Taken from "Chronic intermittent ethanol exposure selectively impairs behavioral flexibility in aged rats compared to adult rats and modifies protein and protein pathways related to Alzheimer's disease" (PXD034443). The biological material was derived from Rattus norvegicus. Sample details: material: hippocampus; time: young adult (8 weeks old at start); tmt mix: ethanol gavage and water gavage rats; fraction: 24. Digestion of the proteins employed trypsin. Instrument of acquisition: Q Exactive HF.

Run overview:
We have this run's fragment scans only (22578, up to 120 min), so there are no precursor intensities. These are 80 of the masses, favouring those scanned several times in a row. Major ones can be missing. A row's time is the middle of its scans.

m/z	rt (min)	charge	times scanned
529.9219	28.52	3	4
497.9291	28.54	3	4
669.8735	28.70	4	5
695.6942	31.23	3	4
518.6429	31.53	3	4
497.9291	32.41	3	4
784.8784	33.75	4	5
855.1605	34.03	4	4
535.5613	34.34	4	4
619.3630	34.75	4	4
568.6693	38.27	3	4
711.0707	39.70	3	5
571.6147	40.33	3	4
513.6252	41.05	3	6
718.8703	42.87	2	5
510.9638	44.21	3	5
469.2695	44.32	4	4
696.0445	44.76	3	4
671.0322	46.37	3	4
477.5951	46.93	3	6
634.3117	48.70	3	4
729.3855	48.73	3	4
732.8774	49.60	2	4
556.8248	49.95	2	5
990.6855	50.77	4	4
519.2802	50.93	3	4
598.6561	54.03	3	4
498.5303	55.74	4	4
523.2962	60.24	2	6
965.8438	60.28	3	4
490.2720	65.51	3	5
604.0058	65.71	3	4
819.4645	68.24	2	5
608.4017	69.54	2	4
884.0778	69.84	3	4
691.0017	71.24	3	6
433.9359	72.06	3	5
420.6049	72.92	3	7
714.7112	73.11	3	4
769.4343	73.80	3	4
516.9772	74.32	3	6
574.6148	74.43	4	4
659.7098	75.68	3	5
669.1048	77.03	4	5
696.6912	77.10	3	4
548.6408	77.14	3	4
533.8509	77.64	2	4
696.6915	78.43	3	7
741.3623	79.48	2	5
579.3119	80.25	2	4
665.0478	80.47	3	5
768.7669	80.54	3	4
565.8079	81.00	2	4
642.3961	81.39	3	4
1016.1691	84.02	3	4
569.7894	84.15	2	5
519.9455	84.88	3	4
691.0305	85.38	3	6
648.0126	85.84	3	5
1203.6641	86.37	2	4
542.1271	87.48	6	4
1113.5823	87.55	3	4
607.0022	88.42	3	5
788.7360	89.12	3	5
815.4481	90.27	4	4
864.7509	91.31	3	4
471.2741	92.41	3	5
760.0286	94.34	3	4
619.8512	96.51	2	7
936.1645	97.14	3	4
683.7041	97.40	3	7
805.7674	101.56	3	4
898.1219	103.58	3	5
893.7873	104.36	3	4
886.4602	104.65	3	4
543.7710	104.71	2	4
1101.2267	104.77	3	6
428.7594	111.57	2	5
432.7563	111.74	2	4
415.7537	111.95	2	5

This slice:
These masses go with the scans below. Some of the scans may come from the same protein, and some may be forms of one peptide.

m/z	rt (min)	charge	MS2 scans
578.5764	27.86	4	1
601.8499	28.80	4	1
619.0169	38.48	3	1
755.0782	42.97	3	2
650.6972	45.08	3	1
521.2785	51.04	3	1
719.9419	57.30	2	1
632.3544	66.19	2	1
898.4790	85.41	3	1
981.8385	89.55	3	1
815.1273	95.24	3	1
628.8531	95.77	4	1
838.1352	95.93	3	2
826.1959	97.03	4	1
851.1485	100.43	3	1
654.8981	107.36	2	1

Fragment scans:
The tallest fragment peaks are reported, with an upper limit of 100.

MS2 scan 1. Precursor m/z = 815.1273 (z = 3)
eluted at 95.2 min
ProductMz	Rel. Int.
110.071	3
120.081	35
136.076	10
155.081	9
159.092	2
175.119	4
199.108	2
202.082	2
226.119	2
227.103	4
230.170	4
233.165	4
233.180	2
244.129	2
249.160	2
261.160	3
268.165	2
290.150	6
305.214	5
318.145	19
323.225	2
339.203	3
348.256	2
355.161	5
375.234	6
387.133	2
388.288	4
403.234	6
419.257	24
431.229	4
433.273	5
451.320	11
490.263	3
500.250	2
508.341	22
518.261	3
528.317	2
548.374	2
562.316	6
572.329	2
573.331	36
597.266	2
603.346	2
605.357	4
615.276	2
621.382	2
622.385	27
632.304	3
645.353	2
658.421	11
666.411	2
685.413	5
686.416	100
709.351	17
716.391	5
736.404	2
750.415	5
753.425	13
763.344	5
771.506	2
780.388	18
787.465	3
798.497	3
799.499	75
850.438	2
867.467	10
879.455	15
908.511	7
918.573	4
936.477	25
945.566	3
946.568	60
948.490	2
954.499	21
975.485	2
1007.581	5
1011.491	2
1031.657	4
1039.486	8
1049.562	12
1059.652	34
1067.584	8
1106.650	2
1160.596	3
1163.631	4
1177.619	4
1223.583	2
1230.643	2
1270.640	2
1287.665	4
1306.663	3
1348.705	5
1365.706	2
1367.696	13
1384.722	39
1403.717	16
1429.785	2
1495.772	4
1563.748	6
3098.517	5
Suggested sequence: (+304.21)-NPGIIFIPGYLSNMNGK(+304.21) (secure)
From: Palmitoyl-protein thioesterase ABHD10, mitochondrial (Abhd10, Q5I0K5)
Peak identities: {"imm(F)": 120.08, "imm(Y)": 136.08, "int. PG": 155.08, "int. SN": 202.08, "int. IF-CO": 233.17, "int. IF": 261.16, "int. PGI": 268.17, "whole tag": 305.21, "int. PGY": 318.15, "b1": 419.26, "int. IPGY": 431.23, "y1": 451.32, "y2": 508.34, "int. PGYLS": 518.26, "int. PGIIF": 528.32, "b3": 573.33, "y3-NH3": 605.36, "y3": 622.39, "int. PGYLSN": 632.30, "a4": 658.42, "b4": 686.42, "y4-NH3": 736.40, "y4": 753.43, "a5": 771.51, "b5": 799.50, "y5-NH3": 850.44, "y5": 867.47, "a6": 918.57, "b6": 946.57, "y6": 954.50, "a7": 1031.66, "b7": 1059.65, "y7": 1067.58, "y8": 1230.64, "y9-NH3": 1270.64, "y9": 1287.67, "y10-NH3": 1367.70, "y10": 1384.72}

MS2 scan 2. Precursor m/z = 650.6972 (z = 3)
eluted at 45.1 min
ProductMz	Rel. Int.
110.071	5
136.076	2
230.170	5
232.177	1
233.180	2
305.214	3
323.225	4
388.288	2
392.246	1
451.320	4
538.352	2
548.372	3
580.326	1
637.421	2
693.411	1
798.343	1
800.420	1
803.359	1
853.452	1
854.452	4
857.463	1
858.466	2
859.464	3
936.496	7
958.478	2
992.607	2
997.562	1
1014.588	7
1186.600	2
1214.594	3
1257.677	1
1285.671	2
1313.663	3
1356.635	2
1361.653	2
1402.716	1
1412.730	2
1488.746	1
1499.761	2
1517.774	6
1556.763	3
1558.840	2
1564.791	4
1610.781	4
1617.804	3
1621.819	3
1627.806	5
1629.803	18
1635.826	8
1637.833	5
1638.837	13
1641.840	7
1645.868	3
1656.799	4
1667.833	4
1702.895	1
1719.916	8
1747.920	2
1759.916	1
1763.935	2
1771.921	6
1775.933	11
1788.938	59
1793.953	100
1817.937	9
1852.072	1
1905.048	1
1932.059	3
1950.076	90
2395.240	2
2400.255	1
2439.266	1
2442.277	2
Suggested sequence: (+304.21)-SSTIQDQQVVSK(+304.21) plus a sodium ion in place of a proton (+21.982 Da), site not determined (uncertain)
From: a variant or close relative of Actin-binding protein WASF1 (Wasf1, Q5BJU7), if the peptide is right
Peak identities: {"whole tag": 305.21, "b1": 392.25, "y1": 451.32, "y2": 538.35, "b3": 580.33, "y3": 637.42, "b4": 693.41, "b6": 958.48, "y6": 992.61, "a8": 1186.60, "b8": 1214.59, "y8": 1257.68, "a9": 1285.67, "b9": 1313.66, "b10": 1412.73, "b11": 1499.76, "y11": 1558.84, "precursor": 1950.08}

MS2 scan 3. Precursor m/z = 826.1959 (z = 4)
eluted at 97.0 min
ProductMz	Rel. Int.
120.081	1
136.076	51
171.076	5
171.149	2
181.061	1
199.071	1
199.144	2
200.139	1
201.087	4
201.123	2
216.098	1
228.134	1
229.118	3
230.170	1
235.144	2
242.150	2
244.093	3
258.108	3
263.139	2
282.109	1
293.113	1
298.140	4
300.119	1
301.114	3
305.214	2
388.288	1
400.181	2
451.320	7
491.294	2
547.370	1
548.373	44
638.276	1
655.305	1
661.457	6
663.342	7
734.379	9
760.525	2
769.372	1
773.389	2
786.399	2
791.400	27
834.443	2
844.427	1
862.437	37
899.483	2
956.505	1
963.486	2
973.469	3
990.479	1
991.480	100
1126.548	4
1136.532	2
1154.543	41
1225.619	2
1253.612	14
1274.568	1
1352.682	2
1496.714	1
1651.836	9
Suggested sequence: NEGVSSVLLGASNAEQLM(+15.99)ENIGAIQVLPK(+304.21) (probable)
From: Voltage-gated potassium channel subunit beta-2 (Kcnab2, P62483)
Peak identities: {"a2": 216.10, "b2": 244.09, "b3": 301.11, "whole tag": 305.21, "b4": 400.18, "y1": 451.32, "y2": 548.37, "b7-H2O": 655.31, "y3": 661.46, "y4": 760.53, "b8-NH3": 769.37, "b8": 786.40, "b9": 899.48, "b10": 956.51, "b17-H2O": 1651.84}

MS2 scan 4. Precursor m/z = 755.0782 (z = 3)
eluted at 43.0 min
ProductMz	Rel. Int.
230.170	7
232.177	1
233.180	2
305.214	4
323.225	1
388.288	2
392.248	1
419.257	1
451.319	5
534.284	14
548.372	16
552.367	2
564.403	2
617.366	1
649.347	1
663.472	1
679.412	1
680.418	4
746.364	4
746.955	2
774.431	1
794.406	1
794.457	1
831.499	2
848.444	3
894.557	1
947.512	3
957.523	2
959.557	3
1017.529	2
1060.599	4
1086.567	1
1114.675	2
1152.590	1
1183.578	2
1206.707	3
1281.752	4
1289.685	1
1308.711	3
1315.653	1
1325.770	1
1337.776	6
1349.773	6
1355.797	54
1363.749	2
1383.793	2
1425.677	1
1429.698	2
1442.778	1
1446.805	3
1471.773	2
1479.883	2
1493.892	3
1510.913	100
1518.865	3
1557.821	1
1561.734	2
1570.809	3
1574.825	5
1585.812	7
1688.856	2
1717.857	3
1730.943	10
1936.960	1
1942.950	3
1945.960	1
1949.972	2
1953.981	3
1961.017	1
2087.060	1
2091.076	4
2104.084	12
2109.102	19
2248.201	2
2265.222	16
Suggested sequence: (+304.21)-NDPDK(+304.21)EYNMPK(+304.21) (probable)
From: Exocyst complex component 7 (Exoc7, O54922)
Peak identities: {"whole tag": 305.21, "b1": 419.26, "y1": 451.32, "b2": 534.28, "y2": 548.37, "y3": 679.41, "b4": 746.36}
Apparently also in the isolation window: (+304.21)-SQEAQVLK(+304.21), 2+, precursor 755.96. Ions: y2 564.40, b3 649.35, y3 663.47, b5 848.44, b6 947.51, b7 1060.60

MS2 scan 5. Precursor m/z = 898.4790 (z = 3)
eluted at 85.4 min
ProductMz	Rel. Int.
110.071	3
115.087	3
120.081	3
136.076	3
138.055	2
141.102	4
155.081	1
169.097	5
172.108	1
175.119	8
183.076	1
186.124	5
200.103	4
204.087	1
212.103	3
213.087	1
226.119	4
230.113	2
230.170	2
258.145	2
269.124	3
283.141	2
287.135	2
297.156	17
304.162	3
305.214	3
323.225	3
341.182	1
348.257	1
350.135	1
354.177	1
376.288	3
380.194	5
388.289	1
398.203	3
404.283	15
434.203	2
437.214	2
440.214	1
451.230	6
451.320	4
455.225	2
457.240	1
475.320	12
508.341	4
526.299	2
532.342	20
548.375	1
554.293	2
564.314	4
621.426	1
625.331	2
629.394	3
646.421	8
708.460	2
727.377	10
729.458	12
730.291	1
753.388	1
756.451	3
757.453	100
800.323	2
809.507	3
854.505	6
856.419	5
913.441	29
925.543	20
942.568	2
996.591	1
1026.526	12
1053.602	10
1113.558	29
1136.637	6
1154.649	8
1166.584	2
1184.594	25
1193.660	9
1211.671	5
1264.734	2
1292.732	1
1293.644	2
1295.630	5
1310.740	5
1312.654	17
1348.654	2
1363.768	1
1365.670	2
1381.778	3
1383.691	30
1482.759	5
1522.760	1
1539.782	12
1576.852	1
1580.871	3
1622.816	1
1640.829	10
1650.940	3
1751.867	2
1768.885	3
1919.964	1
Suggested sequence: (+304.21)-VAGPQPAQTGVAQASLGEYLFER (secure)
From: Rho family-interacting cell polarization regulator 2 (Ripor2, Q7TP54) (or a close relative)
Peak identities: {"imm(F)": 120.08, "imm(Y)": 136.08, "int. PA-CO": 141.10, "int. GP": 155.08, "int. PA": 169.10, "int. AQ-CO": 172.11, "y1": 175.12, "int. AQ": 200.10, "int. QT-H2O": 212.10, "y3(2+)": 226.12, "int. QT": 230.11, "int. TGV": 258.15, "int. GPQ": 283.14, "y2-NH3": 287.14, "int. QPA": 297.16, "y2": 304.16, "whole tag": 305.21, "int. GEY": 350.14, "int. AGPQ": 354.18, "a1": 376.29, "int. GPQP": 380.19, "int. PAQT": 398.20, "b1": 404.28, "y3-NH3": 434.20, "y3": 451.23, "int. PAQTG": 455.23, "b2": 475.32, "b3": 532.34, "int. PAQTGV": 554.29, "y4": 564.31, "b4": 629.39, "y5": 727.38, "a5": 729.46, "b5": 757.45, "b6": 854.51, "y6": 856.42, "y7": 913.44, "b7": 925.54, "y8": 1026.53, "b8": 1053.60, "y9": 1113.56, "b9-H2O": 1136.64, "b9": 1154.65, "y10-H2O": 1166.58, "y10": 1184.59, "b10-H2O": 1193.66, "b10": 1211.67, "b11-H2O": 1292.73, "y11-NH3": 1295.63, "b11": 1310.74, "y11": 1312.65, "b12-H2O": 1363.77, "y12-H2O": 1365.67, "b12": 1381.78, "y12": 1383.69, "y13": 1482.76, "y14-NH3": 1522.76, "y14": 1539.78, "b14": 1580.87, "y15-H2O": 1622.82, "y15": 1640.83, "y16-NH3": 1751.87, "y16": 1768.89, "y18-NH3": 1919.96}

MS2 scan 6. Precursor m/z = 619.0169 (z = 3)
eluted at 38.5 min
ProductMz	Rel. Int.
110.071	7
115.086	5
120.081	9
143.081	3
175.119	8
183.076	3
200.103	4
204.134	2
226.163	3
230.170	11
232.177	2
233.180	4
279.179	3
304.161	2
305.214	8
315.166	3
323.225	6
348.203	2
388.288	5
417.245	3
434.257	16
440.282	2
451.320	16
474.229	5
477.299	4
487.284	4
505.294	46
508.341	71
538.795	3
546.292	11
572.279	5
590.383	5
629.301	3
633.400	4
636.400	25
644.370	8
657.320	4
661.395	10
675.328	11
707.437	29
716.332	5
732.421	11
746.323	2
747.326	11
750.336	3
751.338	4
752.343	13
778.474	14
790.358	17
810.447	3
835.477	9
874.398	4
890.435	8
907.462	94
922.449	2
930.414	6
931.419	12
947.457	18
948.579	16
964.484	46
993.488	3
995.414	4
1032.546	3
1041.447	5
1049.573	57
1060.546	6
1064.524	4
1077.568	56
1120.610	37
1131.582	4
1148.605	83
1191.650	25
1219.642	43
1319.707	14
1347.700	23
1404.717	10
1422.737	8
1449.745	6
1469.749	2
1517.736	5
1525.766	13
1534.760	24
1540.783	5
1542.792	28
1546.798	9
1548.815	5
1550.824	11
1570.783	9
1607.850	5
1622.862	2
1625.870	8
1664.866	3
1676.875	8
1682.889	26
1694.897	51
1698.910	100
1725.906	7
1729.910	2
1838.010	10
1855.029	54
Suggested sequence: (+304.21)-RAEMN(+0.98)GLAAQGK(+304.21) (secure)
From: Fructose-bisphosphate aldolase C (Aldoc, P09117)
Peak identities: {"int. AA-CO": 115.09, "int. AA": 143.08, "int. AQ": 200.10, "y1(2+)": 226.16, "whole tag": 305.21, "y1": 451.32, "b6-NH3(2+)": 474.23, "y2": 508.34, "a3": 633.40, "y3": 636.40, "b3-NH3": 644.37, "b3": 661.40, "y4": 707.44, "y5": 778.47, "b5-NH3": 890.44, "b5": 907.46, "b6-NH3": 947.46, "y7": 948.58, "b6": 964.48, "a7": 1049.57, "b7-NH3": 1060.55, "b7": 1077.57, "a8": 1120.61, "b8-NH3": 1131.58, "b8": 1148.61, "a9": 1191.65, "b9": 1219.64, "a10": 1319.71, "b10": 1347.70, "b11": 1404.72, "precursor": 1855.03}

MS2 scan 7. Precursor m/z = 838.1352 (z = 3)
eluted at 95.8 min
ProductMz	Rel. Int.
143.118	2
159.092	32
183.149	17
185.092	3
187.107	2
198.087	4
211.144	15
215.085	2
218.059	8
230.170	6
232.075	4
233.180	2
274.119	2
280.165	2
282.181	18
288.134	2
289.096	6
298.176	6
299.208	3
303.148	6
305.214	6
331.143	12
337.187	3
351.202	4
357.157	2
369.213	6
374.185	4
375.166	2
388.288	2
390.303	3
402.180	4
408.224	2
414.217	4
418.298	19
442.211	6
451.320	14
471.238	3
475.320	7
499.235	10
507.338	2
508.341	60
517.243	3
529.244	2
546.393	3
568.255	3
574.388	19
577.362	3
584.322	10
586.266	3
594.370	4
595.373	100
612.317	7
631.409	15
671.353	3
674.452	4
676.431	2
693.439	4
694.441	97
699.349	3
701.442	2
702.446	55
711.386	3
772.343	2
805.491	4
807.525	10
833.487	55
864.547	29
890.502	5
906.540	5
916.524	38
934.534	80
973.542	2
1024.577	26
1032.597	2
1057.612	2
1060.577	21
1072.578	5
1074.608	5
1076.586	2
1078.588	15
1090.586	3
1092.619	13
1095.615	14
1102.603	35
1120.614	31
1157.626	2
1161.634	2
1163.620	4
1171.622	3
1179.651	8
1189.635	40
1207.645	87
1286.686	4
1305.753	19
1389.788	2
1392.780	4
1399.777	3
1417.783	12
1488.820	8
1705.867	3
Suggested sequence: (+304.21)-IGVGAMTWSPLAC(+57.02)GIVSGK(+304.21) (secure)
From: Voltage-gated potassium channel subunit beta-2 (Kcnab2, P62483)
Peak identities: {"imm(W)": 159.09, "int. PL-CO": 183.15, "int. SP": 185.09, "int. VS": 187.11, "int. PL": 211.14, "int. C(+57.02)G": 218.06, "int. AC(+57.02)": 232.08, "int. WS": 274.12, "int. SPL-H2O": 280.17, "int. PLA": 282.18, "int. TW": 288.13, "int. AC(+57.02)G": 289.10, "int. SPL": 298.18, "whole tag": 305.21, "int. C(+57.02)GI": 331.14, "int. TWS-H2O": 357.16, "int. SPLA": 369.21, "int. TWS": 375.17, "a1": 390.30, "int. LAC(+57.02)G": 402.18, "b1": 418.30, "int. PLAC(+57.02)": 442.21, "y1": 451.32, "b2": 475.32, "int. PLAC(+57.02)G": 499.24, "y2": 508.34, "a3": 546.39, "b3": 574.39, "y3-H2O": 577.36, "y3": 595.37, "int. PLAC(+57.02)GI": 612.32, "b4": 631.41, "a5": 674.45, "y4-H2O": 676.43, "y4": 694.44, "b5": 702.45, "a6": 805.49, "y5": 807.53, "b6": 833.49, "y6": 864.55, "a7": 906.54, "b7-H2O": 916.52, "b7": 934.53, "y7": 1024.58, "y8-NH3": 1078.59, "a8": 1092.62, "y8": 1095.62, "b8-H2O": 1102.60, "b8": 1120.61, "a9": 1179.65, "b9-H2O": 1189.64, "b9": 1207.65, "b10-H2O": 1286.69, "y10": 1305.75, "a11": 1389.79, "y11": 1392.78, "b11-H2O": 1399.78, "b11": 1417.78, "b12": 1488.82, "b14": 1705.87}

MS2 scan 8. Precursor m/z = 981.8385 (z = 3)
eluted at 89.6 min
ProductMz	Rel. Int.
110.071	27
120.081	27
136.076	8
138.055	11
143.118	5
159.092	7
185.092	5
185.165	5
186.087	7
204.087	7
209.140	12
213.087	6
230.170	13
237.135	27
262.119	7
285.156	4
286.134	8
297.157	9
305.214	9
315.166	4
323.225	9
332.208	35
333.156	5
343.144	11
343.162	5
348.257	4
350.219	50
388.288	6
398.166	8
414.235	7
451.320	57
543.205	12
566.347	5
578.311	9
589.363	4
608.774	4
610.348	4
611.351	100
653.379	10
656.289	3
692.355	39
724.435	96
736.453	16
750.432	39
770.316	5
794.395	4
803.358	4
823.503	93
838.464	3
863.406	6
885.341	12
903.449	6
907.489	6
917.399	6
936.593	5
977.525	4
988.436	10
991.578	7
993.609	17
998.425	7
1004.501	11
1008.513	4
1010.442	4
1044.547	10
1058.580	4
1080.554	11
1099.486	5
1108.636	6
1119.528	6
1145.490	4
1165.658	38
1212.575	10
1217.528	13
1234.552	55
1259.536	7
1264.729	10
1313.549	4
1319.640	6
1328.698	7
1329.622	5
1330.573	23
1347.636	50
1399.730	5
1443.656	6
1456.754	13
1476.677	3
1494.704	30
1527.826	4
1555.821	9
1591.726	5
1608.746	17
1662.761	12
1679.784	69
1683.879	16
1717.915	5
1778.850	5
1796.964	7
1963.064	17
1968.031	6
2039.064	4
Suggested sequence: HVIPMNPNTDDLFNAVGDGIVLC(+57.02)K(+304.21) (secure)
From: Lymphocyte cytosolic protein 1 (Lcp1, A0A8I6G984)
Peak identities: {"imm(H)": 110.07, "imm(F)": 120.08, "int. NA": 186.09, "a2": 209.14, "b2": 237.14, "int. FN": 262.12, "int. NAV": 285.16, "whole tag": 305.21, "b3-H2O": 332.21, "int. FNA": 333.16, "int. PMN": 343.14, "int. AVGD": 343.16, "b3": 350.22, "y1": 451.32, "int. PNTDD": 543.21, "b5": 578.31, "b11-H2O(2+)": 608.77, "y2": 611.35, "int. PNTDDL": 656.29, "b6": 692.36, "y3": 724.44, "y4": 823.50, "b8": 903.45, "y5": 936.59, "y6": 993.61, "b9": 1004.50, "y7": 1108.64, "b10": 1119.53, "y8": 1165.66, "b11-NH3": 1217.53, "b11": 1234.55, "y9": 1264.73, "a12": 1319.64, "b12-H2O": 1329.62, "b12": 1347.64, "b13": 1494.70, "b14-NH3": 1591.73, "b14": 1608.75, "b15-NH3": 1662.76, "b15": 1679.78, "b16": 1778.85}

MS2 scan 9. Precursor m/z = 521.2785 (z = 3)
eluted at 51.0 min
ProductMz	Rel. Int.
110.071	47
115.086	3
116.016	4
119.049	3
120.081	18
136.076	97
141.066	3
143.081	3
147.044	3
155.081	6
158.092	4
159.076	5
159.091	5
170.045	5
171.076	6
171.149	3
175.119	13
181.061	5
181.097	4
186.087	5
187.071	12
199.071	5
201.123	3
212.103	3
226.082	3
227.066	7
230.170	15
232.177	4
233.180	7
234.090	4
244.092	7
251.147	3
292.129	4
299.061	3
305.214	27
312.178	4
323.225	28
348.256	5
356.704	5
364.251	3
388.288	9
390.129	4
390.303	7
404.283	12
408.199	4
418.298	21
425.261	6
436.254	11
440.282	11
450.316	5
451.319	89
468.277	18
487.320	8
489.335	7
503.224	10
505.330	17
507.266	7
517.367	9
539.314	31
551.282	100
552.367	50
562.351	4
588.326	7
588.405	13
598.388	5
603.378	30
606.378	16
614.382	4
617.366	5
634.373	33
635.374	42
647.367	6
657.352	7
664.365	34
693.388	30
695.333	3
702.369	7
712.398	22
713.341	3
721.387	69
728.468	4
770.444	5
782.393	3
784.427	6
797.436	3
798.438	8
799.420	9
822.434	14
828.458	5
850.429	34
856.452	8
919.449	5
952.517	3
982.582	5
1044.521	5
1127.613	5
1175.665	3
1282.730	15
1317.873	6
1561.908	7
Suggested sequence: (+304.21)-MDLGEC(+57.02)TK(+304.21) (secure)
From: LUC7-like (Luc7l1, G3V9R0)
Peak identities: {"whole tag": 305.21, "y3(2+)": 356.70, "b1": 436.25, "y1": 451.32, "b2": 551.28, "y2": 552.37, "b3": 664.37, "a4": 693.39, "y3": 712.40, "b4": 721.39, "a5": 822.43, "b5": 850.43}

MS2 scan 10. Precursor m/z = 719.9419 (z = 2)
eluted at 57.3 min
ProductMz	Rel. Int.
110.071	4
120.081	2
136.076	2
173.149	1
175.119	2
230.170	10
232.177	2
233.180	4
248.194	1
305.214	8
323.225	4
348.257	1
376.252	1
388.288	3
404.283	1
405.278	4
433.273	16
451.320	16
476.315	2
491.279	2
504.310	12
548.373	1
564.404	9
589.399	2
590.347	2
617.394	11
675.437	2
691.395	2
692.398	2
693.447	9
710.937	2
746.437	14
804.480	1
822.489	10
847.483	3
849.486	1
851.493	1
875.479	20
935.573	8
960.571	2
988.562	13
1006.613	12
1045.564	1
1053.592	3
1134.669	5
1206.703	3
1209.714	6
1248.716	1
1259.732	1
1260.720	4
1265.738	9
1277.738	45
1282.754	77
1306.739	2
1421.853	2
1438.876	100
Suggested sequence: (+304.21)-QALEELK(+304.21) (secure)
From: Tyrosine-protein kinase Fer (Fer, P09760)
Peak identities: {"whole tag": 305.21, "a1": 405.28, "b1": 433.27, "y1": 451.32, "a2": 476.32, "b2": 504.31, "y2": 564.40, "a3": 589.40, "b3": 617.39, "y3-H2O": 675.44, "y3": 693.45, "precursor-H2O(2+)": 710.94, "b4": 746.44, "y4-H2O": 804.48, "y4": 822.49, "a5": 847.48, "b5": 875.48, "y5": 935.57, "a6": 960.57, "b6": 988.56, "y6": 1006.61, "precursor": 1438.88}

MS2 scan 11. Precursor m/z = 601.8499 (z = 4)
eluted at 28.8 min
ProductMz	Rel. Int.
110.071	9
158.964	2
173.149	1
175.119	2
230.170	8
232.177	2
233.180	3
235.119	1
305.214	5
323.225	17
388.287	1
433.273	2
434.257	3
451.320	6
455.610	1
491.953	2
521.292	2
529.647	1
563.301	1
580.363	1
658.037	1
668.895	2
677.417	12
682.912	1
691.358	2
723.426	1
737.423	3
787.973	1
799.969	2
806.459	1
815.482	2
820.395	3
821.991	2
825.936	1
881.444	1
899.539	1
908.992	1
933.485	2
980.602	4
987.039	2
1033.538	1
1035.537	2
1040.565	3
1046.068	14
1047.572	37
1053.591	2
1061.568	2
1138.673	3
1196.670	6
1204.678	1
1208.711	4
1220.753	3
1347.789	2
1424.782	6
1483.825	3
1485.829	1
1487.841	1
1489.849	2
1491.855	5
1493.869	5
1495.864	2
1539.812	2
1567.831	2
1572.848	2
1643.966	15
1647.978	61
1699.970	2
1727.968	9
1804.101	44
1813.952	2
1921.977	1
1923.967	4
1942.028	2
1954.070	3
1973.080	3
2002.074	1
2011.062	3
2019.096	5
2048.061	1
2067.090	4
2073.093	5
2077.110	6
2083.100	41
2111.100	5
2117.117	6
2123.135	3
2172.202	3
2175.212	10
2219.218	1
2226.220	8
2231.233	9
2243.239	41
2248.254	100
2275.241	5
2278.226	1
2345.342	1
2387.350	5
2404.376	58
Suggested sequence: (+304.21)-QK(+304.21)N(+0.98)LDRPHEPEK(+304.21) (probable)
From: Actin-binding protein WASF1 (Wasf1, Q5BJU7)
Peak identities: {"imm(H)": 110.07, "whole tag": 305.21, "b1": 433.27, "y1": 451.32, "b6(3+)": 455.61, "y2": 580.36, "y11(3+)": 658.04, "y3": 677.42, "b6(2+)": 682.91, "b8(2+)": 799.97, "y4": 806.46, "b3": 980.60, "y6": 1040.57, "y7": 1196.67, "b5": 1208.71, "b6-NH3": 1347.79, "y9": 1424.78, "y10": 1539.81, "a9": 1699.97, "b9": 1727.97, "b11": 1954.07, "precursor": 2404.38}

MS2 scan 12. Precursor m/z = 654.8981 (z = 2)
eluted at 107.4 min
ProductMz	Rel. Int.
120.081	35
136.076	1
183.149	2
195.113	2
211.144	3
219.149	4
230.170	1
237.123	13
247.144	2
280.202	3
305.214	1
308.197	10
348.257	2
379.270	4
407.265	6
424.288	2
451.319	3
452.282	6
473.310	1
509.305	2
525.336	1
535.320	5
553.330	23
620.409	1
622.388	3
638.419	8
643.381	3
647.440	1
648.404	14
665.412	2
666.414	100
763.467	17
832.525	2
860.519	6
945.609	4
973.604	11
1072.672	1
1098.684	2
Suggested sequence: (+304.21)-FTLPPLVFA (secure)
From: Vacuolar protein sorting-associated protein 35 (Vps35, A0A8I6AI89)
Peak identities: {"imm(F)": 120.08, "int. LP-CO": 183.15, "int. PP": 195.11, "int. LP": 211.14, "int. VF-CO": 219.15, "y2": 237.12, "int. VF": 247.14, "whole tag": 305.21, "int. LPP": 308.20, "int. PPLV": 407.27, "a1": 424.29, "b1": 452.28, "a2": 525.34, "b2-H2O": 535.32, "b2": 553.33, "a3": 638.42, "y6": 643.38, "b3-H2O": 648.40, "b3": 666.41, "b4": 763.47, "a5": 832.53, "b5": 860.52, "a6": 945.61, "b6": 973.60, "b7": 1072.67}

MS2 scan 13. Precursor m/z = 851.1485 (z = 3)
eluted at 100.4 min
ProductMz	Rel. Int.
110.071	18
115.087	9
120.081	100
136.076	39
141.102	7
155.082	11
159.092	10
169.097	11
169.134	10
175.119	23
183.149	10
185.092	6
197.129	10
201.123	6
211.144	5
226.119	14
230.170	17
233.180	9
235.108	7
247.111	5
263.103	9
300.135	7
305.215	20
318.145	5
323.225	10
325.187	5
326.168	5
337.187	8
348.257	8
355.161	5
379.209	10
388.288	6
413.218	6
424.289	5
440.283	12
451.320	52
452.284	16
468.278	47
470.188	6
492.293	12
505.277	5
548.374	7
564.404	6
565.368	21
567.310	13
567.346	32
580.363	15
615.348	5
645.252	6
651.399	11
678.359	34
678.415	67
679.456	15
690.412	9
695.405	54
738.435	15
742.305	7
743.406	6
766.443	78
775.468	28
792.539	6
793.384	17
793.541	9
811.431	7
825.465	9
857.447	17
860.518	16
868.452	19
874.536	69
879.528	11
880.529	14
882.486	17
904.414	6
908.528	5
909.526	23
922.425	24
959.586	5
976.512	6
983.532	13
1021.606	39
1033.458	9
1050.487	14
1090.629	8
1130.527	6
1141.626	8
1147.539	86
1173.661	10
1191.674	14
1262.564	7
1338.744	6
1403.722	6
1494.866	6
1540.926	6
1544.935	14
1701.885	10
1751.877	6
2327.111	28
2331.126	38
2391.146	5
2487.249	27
Suggested sequence: (+304.21)-YPLPVFSTFVLTGSSAEK(+304.21) (secure)
From: DENN domain containing 4C (Dennd4c, A0ABK0L1E9)
Peak identities: {"imm(F)": 120.08, "imm(Y)": 136.08, "whole tag": 305.22, "a1": 440.28, "y1": 451.32, "b1": 468.28, "y2": 580.36, "y3": 651.40, "b3": 678.42, "y4": 738.44, "b4": 775.47, "y5": 825.47, "b5": 874.54, "y6": 882.49, "y7": 983.53, "b6": 1021.61, "b7-H2O": 1090.63, "b8-H2O": 1191.67, "b9-H2O": 1338.74}

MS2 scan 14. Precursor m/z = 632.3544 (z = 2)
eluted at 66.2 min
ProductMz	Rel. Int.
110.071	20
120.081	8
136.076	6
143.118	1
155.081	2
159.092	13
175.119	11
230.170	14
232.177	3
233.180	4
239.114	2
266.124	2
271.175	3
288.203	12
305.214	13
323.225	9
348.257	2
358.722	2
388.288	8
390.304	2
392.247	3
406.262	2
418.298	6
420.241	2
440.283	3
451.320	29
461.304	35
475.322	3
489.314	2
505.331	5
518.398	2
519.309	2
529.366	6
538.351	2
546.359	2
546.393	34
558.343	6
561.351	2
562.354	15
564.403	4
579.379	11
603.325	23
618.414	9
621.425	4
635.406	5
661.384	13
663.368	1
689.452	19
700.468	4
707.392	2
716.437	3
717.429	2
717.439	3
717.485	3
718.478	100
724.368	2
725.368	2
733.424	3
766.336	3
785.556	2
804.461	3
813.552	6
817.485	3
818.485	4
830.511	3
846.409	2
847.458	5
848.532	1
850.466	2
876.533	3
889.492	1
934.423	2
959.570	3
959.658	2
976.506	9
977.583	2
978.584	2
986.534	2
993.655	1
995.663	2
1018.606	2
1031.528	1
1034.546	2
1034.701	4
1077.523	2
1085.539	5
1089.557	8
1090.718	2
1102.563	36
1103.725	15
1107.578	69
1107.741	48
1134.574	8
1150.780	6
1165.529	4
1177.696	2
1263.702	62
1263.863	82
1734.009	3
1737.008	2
Suggested sequence: (+304.21)-LQDWELR (probable)
From: Tyrosine-protein kinase Fer (Fer, P09760)
Peak identities: {"imm(W)": 159.09, "y1": 175.12, "y2-NH3": 271.18, "y2": 288.20, "whole tag": 305.21, "a1": 390.30, "b1": 418.30, "b2": 546.36, "y4": 603.33, "b3": 661.38, "y6": 846.41, "b4": 847.46, "b5": 976.51, "precursor": 1263.70}
Apparently also in the isolation window: (+304.21)-SILAWTVTHQK(+304.21), 3+, precursor 631.38. Ions: y1 451.32, b2 505.33, y2 579.38, b3 618.41, b4 689.45, y3 716.44, y4 817.49

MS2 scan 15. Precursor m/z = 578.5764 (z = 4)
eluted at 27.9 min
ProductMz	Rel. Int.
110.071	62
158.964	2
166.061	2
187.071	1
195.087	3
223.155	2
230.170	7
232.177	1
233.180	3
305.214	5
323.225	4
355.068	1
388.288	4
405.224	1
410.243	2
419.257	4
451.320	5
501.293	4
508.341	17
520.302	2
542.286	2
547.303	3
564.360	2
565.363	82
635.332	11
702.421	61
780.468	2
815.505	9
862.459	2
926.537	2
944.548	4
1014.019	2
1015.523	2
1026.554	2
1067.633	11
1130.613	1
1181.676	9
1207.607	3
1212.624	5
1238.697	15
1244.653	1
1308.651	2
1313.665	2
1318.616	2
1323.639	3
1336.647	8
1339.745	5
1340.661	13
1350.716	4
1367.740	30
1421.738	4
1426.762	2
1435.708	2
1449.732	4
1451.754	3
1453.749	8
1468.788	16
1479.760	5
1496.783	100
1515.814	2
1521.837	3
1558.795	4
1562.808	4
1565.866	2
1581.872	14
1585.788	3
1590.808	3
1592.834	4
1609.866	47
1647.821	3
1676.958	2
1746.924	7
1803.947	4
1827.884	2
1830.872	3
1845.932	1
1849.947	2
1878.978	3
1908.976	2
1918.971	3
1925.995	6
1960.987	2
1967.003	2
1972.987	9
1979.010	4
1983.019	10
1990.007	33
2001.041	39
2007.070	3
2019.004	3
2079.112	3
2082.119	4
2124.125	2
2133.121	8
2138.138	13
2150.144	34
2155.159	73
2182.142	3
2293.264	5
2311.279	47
Suggested sequence: (+304.21)-NTDK(+304.21)NGEELHGGK(+304.21) (secure)
From: Vacuolar protein sorting-associated protein 35 (Vps35, A0A8I6AI89)
Peak identities: {"imm(H)": 110.07, "int. GE": 187.07, "int. HG": 195.09, "whole tag": 305.21, "b1": 419.26, "y1": 451.32, "y2": 508.34, "b2": 520.30, "y3": 565.36, "b3": 635.33, "y4": 702.42, "y5": 815.51, "y6-H2O": 926.54, "y6": 944.55, "b4": 1067.63, "y8": 1130.61, "b5": 1181.68, "b6": 1238.70, "y9": 1244.65, "a7": 1339.75, "b7-NH3": 1350.72, "b7": 1367.74, "a8": 1468.79, "b8-NH3": 1479.76, "b8": 1496.78, "a9": 1581.87, "b9-NH3": 1592.83, "b9": 1609.87, "y10": 1676.96, "b10": 1746.92, "b11": 1803.95, "precursor": 2311.28}

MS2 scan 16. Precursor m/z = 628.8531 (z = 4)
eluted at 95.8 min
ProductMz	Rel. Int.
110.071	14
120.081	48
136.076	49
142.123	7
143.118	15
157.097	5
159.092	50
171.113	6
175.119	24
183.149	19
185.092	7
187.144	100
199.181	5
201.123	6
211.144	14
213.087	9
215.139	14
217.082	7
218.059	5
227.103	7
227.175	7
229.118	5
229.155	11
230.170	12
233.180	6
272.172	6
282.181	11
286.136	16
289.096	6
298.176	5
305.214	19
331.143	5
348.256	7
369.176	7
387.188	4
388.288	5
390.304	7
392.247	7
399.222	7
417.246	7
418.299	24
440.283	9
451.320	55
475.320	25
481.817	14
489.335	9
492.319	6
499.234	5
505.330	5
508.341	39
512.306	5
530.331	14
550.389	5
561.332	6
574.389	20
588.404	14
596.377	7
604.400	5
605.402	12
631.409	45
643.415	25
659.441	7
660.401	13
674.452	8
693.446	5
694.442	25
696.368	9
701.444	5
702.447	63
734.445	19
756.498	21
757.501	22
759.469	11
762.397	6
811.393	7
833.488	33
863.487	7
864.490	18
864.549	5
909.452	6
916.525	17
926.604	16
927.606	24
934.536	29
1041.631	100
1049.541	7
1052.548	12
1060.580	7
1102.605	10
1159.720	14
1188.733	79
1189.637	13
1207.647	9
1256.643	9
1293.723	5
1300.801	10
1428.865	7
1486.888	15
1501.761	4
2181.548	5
The same neutral mass as scan 7, at another charge and at about the same time. Recurring here: scan 7's b5, b6, b7, b9, y1, y2, y4 and y6.
Suggested sequence: (+304.21)-IGVGAMTWSPLAC(+57.02)GIVSGK(+304.21) (secure)
From: Voltage-gated potassium channel subunit beta-2 (Kcnab2, P62483)
Peak identities: {"imm(W)": 159.09, "int. PLA": 282.18, "int. AC(+57.02)G": 289.10, "int. SPL": 298.18, "whole tag": 305.21, "int. C(+57.02)GI": 331.14, "a1": 390.30, "b1": 418.30, "y1": 451.32, "b2": 475.32, "int. PLAC(+57.02)G": 499.23, "y2": 508.34, "b3": 574.39, "b4": 631.41, "a5": 674.45, "y4": 694.44, "b5": 702.45, "b6": 833.49, "y6": 864.55, "b7-H2O": 916.53, "b7": 934.54, "b8-H2O": 1102.61, "b9-H2O": 1189.64, "b9": 1207.65}

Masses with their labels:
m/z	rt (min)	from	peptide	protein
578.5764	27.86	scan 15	(+304.21)-NTDK(+304.21)NGEELHGGK(+304.21)	Vps35
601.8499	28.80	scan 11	(+304.21)-QK(+304.21)N(+0.98)LDRPHEPEK(+304.21)	Wasf1
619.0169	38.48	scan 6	(+304.21)-RAEMN(+0.98)GLAAQGK(+304.21)	Aldoc
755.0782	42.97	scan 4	(+304.21)-NDPDK(+304.21)EYNMPK(+304.21)	Exoc7
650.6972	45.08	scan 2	(+304.21)-SSTIQDQQVVSK(+304.21) + a sodium ion in place of a proton (+21.982 Da) (site open) (only a guess)	a variant or close relative of Wasf1, if the peptide is right
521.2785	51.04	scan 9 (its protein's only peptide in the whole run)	(+304.21)-MDLGEC(+57.02)TK(+304.21)	Luc7l1 (rests on one peptide)
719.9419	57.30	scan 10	(+304.21)-QALEELK(+304.21)	Fer
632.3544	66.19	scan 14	(+304.21)-LQDWELR	Fer
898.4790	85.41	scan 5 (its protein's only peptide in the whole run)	(+304.21)-VAGPQPAQTGVAQASLGEYLFER	Ripor2 (or a close relative) (rests on one peptide)
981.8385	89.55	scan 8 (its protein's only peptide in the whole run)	HVIPMNPNTDDLFNAVGDGIVLC(+57.02)K(+304.21)	Lcp1 (rests on one peptide)
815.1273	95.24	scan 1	(+304.21)-NPGIIFIPGYLSNMNGK(+304.21)	Abhd10
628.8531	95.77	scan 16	(+304.21)-IGVGAMTWSPLAC(+57.02)GIVSGK(+304.21)	Kcnab2
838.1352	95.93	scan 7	(+304.21)-IGVGAMTWSPLAC(+57.02)GIVSGK(+304.21)	Kcnab2
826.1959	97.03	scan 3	NEGVSSVLLGASNAEQLM(+15.99)ENIGAIQVLPK(+304.21)	Kcnab2
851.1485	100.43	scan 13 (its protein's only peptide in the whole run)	(+304.21)-YPLPVFSTFVLTGSSAEK(+304.21)	Dennd4c (rests on one peptide)
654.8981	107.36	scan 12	(+304.21)-FTLPPLVFA	Vps35

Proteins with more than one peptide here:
- Scans 3, 7 and 16: 2 peptides of Voltage-gated potassium channel subunit beta-2 (Kcnab2, P62483). These scans cover residues 236-254 and 314-342 of its 367 residues.
- Scans 10 and 14: 2 peptides of Tyrosine-protein kinase Fer (Fer, P09760). These scans cover residues 17-23 and 358-364 of its 823 residues.
- Scans 12 and 15: 2 peptides of Vacuolar protein sorting-associated protein 35 (Vps35, A0A8I6AI89). These scans cover residues 527-535 and 682-694 of its 796 residues.